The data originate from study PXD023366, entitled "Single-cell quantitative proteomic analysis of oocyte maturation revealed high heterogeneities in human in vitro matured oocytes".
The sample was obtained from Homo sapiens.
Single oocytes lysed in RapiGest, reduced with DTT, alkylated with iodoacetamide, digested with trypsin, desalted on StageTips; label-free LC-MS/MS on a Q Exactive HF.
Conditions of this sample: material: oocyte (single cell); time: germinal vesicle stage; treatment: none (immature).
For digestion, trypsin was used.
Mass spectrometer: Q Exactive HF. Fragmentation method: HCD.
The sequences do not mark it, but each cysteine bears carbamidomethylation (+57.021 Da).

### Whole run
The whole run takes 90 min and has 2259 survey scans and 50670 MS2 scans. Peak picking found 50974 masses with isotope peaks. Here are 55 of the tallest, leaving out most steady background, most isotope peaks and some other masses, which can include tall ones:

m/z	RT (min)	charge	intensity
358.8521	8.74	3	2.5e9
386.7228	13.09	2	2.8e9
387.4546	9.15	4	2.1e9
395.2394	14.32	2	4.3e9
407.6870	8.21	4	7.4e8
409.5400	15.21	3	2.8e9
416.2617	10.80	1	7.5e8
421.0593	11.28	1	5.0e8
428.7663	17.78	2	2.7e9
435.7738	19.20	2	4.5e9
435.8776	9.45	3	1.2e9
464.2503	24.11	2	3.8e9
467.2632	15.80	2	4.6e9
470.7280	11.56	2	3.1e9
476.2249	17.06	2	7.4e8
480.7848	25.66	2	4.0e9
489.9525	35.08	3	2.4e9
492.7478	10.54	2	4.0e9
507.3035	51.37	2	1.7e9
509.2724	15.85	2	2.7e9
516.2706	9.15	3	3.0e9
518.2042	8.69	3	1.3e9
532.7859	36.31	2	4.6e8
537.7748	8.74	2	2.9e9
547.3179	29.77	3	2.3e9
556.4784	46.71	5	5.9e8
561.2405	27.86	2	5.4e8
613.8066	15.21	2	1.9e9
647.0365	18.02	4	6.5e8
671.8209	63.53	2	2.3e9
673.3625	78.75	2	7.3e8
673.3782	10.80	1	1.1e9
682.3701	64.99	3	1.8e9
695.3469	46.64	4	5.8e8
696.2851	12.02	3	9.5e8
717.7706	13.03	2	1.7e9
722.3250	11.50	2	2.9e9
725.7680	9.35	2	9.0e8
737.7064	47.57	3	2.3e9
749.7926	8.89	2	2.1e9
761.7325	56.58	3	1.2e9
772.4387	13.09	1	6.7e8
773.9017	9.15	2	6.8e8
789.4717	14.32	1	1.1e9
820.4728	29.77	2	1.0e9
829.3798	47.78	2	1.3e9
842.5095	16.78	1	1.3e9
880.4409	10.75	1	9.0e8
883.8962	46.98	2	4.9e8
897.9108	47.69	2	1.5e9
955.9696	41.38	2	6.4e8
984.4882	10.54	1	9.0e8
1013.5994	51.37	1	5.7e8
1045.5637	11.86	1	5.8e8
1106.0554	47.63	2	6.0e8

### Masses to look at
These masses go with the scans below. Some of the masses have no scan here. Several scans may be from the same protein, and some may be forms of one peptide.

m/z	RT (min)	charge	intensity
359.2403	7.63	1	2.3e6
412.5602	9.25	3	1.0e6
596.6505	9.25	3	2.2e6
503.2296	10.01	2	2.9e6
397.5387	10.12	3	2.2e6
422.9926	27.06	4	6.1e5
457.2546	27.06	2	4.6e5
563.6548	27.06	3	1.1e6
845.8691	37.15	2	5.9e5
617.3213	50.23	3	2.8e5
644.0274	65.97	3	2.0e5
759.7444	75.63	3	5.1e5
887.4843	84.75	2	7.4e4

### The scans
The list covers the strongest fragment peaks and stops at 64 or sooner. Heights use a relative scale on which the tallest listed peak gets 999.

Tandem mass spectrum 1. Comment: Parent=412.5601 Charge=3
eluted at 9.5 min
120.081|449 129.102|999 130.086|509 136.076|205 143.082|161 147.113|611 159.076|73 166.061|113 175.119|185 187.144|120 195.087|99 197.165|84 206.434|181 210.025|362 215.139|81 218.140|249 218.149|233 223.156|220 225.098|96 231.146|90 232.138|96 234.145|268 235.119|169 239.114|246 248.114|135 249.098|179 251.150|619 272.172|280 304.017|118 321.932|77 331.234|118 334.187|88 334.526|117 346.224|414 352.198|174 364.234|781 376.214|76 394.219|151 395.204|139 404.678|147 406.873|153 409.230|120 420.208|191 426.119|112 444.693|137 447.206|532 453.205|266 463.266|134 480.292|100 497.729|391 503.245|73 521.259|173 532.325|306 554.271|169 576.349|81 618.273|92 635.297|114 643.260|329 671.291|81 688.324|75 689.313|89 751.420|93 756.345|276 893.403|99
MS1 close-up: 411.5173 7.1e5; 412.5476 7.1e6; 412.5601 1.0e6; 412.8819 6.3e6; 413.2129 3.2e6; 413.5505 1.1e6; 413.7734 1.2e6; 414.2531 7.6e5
Proposed sequence: FSHLTQLHPR - 0.90
Matched peaks:
mz,ion
120.081,imm(F)
175.119,y1+
272.172,y2+
334.526,y8+++
376.214,y6++
409.230,y3+
751.420,y6+

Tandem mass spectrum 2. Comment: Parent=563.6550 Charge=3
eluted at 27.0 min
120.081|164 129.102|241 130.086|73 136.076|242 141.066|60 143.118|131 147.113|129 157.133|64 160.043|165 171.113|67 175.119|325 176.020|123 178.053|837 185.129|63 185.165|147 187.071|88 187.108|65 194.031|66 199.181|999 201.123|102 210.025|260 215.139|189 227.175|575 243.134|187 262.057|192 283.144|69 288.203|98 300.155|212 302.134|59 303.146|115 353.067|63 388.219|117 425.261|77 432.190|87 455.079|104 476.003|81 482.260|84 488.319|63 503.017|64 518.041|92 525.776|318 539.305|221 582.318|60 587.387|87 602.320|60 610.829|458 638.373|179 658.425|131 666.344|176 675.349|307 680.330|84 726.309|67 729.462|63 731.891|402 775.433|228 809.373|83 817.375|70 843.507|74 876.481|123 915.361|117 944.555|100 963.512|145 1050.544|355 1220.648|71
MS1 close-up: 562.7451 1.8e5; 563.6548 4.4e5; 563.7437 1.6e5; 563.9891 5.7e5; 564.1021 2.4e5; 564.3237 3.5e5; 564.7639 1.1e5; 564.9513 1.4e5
Proposed sequence: LLLEGISSTHVNHLR - 0.99
Matched peaks:
mz,ion
143.118,int GI-CO
171.113,int GI
175.119,y1+
187.071,int EG
199.181,a2+
201.123,int IS
215.139,int LE-CO
227.175,b2+
243.134,int LE
288.203,y2+
300.155,int LEG
388.219,y6++
425.261,y3+
482.260,y8++
525.776,y9++
539.305,y4+
582.318,y10++
602.320,y11-NH3++
610.829,y11++
638.373,y5+
666.344,y12-H2O++
675.349,y12++
731.891,y13++
775.433,y6+
876.481,y7+
963.512,y8+
1050.544,y9+
1220.648,y11+

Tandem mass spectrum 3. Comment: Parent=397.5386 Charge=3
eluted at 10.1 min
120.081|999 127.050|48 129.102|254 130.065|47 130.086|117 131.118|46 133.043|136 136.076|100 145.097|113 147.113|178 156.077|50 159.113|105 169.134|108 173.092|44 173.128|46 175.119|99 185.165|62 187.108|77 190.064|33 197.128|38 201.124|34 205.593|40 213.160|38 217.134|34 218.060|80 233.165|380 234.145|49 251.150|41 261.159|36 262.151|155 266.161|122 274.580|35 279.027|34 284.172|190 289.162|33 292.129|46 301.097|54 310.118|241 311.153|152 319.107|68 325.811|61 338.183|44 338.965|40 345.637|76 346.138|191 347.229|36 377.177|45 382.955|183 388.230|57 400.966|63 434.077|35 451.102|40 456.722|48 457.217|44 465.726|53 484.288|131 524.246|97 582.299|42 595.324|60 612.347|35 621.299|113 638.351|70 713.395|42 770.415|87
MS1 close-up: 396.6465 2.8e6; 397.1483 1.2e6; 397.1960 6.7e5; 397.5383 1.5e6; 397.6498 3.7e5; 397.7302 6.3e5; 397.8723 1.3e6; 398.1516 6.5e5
Proposed sequence: FICGTQSIHK - 0.99
Matched peaks:
mz,ion
120.081,imm(F)
129.102,y1-H2O+
130.086,y1-NH3+
133.043,imm(C(cam))
147.113,y1+
233.165,a2+
261.159,b2+
266.161,y2-H2O+
284.172,y2+
301.097,int CGT-H2O
319.107,int CGT
338.183,int SIH
456.722,y8-H2O++
457.217,y8-NH3++
465.726,y8++
484.288,y4+
595.324,y5-NH3+
612.347,y5+
713.395,y6+
770.415,y7+

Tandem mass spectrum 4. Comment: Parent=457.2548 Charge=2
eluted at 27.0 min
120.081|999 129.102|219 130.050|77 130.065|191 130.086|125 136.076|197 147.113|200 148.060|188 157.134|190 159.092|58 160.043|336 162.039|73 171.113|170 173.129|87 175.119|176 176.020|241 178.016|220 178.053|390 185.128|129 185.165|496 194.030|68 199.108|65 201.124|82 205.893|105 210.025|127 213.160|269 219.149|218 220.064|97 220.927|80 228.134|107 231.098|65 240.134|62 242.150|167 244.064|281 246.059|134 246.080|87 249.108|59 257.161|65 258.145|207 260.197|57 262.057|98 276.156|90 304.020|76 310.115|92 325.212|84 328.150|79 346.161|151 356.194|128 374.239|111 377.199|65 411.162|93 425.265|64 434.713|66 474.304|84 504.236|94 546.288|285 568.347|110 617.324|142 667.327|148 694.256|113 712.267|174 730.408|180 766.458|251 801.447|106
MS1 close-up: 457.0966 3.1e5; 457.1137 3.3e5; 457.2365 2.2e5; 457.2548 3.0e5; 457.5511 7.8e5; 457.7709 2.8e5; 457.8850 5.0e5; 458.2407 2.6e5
Proposed sequence: IVIQNPTE - 0.60
Matched peaks:
mz,ion
130.050,y1-H2O+
148.060,y1+
185.165,a2+
213.160,b2+
231.098,y2-H2O+
249.108,y2+
328.150,y3-H2O+
346.161,y3+
568.347,b5+

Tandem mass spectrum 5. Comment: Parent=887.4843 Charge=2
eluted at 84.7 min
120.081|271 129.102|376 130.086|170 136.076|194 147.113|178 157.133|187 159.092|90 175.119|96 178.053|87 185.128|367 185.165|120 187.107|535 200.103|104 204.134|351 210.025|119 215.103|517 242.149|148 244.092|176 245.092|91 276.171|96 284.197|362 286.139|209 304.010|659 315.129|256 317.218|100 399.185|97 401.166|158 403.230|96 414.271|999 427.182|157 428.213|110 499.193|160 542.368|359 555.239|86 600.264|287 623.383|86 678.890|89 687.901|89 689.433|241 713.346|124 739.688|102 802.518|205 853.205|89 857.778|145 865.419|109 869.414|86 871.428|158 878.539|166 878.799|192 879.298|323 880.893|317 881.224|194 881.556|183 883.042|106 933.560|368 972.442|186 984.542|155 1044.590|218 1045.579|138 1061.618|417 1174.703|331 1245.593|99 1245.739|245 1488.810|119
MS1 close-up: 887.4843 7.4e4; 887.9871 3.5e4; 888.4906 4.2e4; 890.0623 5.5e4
Proposed sequence: DVADQALQMLFKPLGK - 0.99
Matched peaks:
mz,ion
120.081,imm(F)
129.102,y1-H2O+
130.086,y1-NH3+
147.113,y1+
157.133,int AL-CO
185.128,int AL
187.107,a2+
200.103,int QA
204.134,y2+
215.103,b2+
242.149,int LQ
244.092,int DQ
276.171,int FK
286.139,b3+
315.129,int ADQ
317.218,y3+
401.166,b4+
414.271,y4+
428.213,int DQAL
542.368,y5+
600.264,b6+
678.890,y12-NH3++
689.433,y6+
713.346,b7+
802.518,y7+
933.560,y8+
972.442,b9+
1044.590,y9-NH3+
1061.618,y9+
1174.703,y10+
1245.739,y11+

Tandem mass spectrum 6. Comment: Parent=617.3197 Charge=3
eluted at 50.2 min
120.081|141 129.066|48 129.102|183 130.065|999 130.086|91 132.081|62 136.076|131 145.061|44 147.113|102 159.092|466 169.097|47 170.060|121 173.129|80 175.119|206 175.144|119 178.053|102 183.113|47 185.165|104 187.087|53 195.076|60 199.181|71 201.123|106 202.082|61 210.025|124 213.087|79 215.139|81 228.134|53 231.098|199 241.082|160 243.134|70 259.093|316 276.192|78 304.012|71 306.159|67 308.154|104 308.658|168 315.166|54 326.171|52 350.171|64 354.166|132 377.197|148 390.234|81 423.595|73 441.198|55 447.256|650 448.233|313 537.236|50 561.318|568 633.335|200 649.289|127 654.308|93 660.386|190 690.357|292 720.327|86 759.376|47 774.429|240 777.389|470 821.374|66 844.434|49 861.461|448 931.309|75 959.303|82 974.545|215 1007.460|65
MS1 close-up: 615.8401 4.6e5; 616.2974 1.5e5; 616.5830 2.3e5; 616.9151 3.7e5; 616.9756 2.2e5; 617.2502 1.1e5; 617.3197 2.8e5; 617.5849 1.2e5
Proposed sequence: not identified
A peptide near this m/z would explain some peaks: EELSNVLAAMR [z=2] - y1+ 175.119, b2+ 259.093, y2+ 306.159, y3+ 377.197, y4+ 448.233, y5+ 561.318, y6+ 660.386, y7+ 774.429, y8+ 861.461, y9+ 974.545

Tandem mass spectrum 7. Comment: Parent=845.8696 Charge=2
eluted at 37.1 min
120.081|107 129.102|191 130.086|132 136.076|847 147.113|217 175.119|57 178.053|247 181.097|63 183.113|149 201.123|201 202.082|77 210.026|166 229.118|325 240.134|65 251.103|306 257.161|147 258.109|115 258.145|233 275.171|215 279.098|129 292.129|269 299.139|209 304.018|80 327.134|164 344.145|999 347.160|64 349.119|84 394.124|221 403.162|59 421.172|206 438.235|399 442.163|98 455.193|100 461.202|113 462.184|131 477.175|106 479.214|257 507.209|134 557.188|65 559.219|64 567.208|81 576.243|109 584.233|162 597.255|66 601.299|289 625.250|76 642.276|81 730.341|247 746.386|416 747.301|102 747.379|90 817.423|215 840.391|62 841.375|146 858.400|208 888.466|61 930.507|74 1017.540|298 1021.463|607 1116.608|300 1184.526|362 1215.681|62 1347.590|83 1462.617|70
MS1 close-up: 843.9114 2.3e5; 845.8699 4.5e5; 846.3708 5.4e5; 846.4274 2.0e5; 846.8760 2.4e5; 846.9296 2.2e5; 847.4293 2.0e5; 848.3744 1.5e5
Proposed sequence: LDDYYYQEYYQK - 0.99
Matched peaks:
mz,ion
129.102,y1-H2O+
130.086,y1-NH3+
136.076,imm(Y)
147.113,y1+
201.123,a2+
229.118,b2+
251.103,int DY-CO
257.161,y2-H2O+
258.109,int QE
258.145,y2-NH3+
275.171,y2+
279.098,int DY
292.129,int YQ
299.139,int YY-CO
327.134,int YY
344.145,b3+
394.124,int DDY
403.162,int YQE-H2O
421.172,int YQE
438.235,y3+
442.163,int DYY
455.193,int YYQ
479.214,a4+
507.209,b4+
557.188,int DDYY
584.233,int YYQE
601.299,y4+
730.341,y5+
840.391,y6-H2O+
841.375,y6-NH3+
858.400,y6+
1021.463,y7+
1184.526,y8+
1347.590,y9+
1462.617,y10+

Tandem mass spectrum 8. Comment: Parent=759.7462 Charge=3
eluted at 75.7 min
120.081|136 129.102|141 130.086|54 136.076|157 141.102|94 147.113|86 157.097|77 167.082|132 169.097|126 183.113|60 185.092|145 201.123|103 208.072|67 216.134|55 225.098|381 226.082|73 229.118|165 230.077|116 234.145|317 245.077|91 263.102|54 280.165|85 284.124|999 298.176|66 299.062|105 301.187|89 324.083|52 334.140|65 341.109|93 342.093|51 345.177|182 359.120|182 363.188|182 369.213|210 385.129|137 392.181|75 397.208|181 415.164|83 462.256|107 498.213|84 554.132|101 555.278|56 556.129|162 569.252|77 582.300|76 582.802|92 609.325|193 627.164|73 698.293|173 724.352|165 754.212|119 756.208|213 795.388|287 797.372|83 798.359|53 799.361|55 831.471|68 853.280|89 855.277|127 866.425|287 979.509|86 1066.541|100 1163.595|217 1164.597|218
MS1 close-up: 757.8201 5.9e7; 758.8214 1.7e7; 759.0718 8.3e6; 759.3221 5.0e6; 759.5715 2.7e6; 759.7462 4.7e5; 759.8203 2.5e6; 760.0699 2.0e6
Proposed sequence: unidentified

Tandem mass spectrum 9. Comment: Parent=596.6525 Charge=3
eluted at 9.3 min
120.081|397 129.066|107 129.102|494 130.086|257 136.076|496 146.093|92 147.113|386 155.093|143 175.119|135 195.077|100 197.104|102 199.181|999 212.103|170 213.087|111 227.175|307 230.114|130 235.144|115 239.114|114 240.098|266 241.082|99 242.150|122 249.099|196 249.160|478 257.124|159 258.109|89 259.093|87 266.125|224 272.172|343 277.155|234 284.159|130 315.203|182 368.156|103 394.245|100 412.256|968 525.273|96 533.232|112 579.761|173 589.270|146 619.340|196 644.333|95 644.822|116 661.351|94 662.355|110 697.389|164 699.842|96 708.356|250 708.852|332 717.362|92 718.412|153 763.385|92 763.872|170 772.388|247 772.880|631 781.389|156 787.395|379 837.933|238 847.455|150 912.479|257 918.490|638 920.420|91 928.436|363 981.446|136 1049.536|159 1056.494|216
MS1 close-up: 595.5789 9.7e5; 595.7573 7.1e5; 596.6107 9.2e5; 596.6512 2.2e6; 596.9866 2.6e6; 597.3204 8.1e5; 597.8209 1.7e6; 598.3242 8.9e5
Proposed sequence: ILQQQQHSQTPSPPAK - 0.99
Matched peaks:
mz,ion
129.102,y1-H2O+
130.086,y1-NH3+
147.113,y1+
199.181,a2+
212.103,int QT-H2O
227.175,b2+
230.114,int QT
242.150,int LQ
257.124,int QQ
266.125,int QH
315.203,y3+
394.245,y4-H2O+
412.256,y4+
525.273,y10++
644.822,y12-NH3++
697.389,y7+
708.356,y13-H2O++
708.852,y13-NH3++
717.362,y13++
772.388,y14-H2O++
772.880,y14-NH3++
781.389,y14++
837.933,y15++
912.479,y9+
1049.536,y10+

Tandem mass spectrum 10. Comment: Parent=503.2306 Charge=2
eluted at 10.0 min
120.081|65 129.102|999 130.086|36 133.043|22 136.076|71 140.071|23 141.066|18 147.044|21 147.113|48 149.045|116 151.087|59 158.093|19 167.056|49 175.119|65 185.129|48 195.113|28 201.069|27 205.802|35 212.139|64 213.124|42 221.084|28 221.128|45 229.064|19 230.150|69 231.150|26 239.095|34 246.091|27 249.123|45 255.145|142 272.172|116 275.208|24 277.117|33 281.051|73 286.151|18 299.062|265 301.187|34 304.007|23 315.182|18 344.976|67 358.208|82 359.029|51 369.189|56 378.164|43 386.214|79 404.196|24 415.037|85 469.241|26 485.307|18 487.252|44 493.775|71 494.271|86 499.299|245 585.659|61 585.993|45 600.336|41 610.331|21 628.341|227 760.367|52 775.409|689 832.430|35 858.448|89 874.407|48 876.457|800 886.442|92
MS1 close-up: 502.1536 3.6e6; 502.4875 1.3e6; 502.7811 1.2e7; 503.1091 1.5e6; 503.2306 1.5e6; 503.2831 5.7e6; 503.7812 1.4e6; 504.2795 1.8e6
Proposed sequence: MNCLEGPGK - 0.90
Matched peaks:
mz,ion
129.102,y1-H2O+
130.086,y1-NH3+
133.043,imm(C(cam))
147.113,y1+
229.064,b2-NH3+
246.091,b2+
301.187,y3+
358.208,y4+
469.241,y5-H2O+
487.252,y5+
600.336,y6+
760.367,y7+
874.407,y8+

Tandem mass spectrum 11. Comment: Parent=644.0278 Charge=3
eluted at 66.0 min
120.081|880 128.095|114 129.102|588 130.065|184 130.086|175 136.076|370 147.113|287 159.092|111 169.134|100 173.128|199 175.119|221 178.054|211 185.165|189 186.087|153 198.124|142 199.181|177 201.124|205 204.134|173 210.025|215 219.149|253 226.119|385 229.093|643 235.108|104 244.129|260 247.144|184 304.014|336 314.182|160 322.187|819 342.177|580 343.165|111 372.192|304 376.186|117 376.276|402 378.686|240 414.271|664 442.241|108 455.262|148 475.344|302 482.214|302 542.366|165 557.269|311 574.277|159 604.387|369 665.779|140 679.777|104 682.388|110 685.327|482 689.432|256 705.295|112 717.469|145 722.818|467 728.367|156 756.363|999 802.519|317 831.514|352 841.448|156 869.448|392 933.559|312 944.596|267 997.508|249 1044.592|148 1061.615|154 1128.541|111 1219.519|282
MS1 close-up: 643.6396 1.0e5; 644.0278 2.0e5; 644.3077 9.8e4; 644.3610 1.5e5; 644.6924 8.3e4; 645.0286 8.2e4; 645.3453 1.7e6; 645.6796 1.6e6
Against scan 5, the neutral mass is about 156.11 Da heavier. Recurring here: scan 5's y1+, y2+, y4+, y5+, y6+, y7+, y8+ and y9+. Moved by the same mass: that scan's b3+ to 442.241 (b4+ here), b4+ to 557.269 (b5+ here), b6+ to 756.363 (b7+ here), b7+ to 869.448 (b8+ here), b9+ to 1128.541 (b10+ here).
Proposed sequence: RDVADQALQMLFKPLGK - 0.99
Matched peaks:
mz,ion
120.081,imm(F)
129.102,y1-H2O+
130.086,y1-NH3+
147.113,y1+
204.134,y2+
343.165,b6++
378.686,b7++
414.271,y4+
442.241,b4+
542.366,y5+
557.269,b5+
685.327,b6+
689.432,y6+
728.367,a7+
756.363,b7+
802.519,y7+
841.448,a8+
869.448,b8+
933.559,y8+
997.508,b9+
1044.592,y9-NH3+
1061.615,y9+
1128.541,b10+

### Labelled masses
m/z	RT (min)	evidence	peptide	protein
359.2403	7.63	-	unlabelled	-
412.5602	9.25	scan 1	FSHLTQLHPR	PATL2
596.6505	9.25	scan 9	ILQQQQHSQTPSPPAK	PATL2
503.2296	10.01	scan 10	MNCLEGPGK	PATL2
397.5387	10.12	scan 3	FICGTQSIHK	GCAT
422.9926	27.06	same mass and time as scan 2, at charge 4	LLLEGISSTHVNHLR	SH3GLB2
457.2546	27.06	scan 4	IVIQNPTE (uncertain)	DYNLRB1, if the peptide is right
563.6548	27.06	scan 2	LLLEGISSTHVNHLR	SH3GLB2
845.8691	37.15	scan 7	LDDYYYQEYYQK	PATL2
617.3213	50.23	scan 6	unlabelled	-
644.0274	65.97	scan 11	RDVADQALQMLFKPLGK	PATL2
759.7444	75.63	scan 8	unlabelled	-
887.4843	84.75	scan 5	DVADQALQMLFKPLGK	PATL2

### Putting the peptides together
- Scans 1, 5, 7, 9, 10 and 11: 6 peptides of Protein PAT1 homolog 2 (PATL2, C9JE40). These scans cover residues 1-9, 148-157, 161-176, 213-224 and 403-419 of its 543 residues.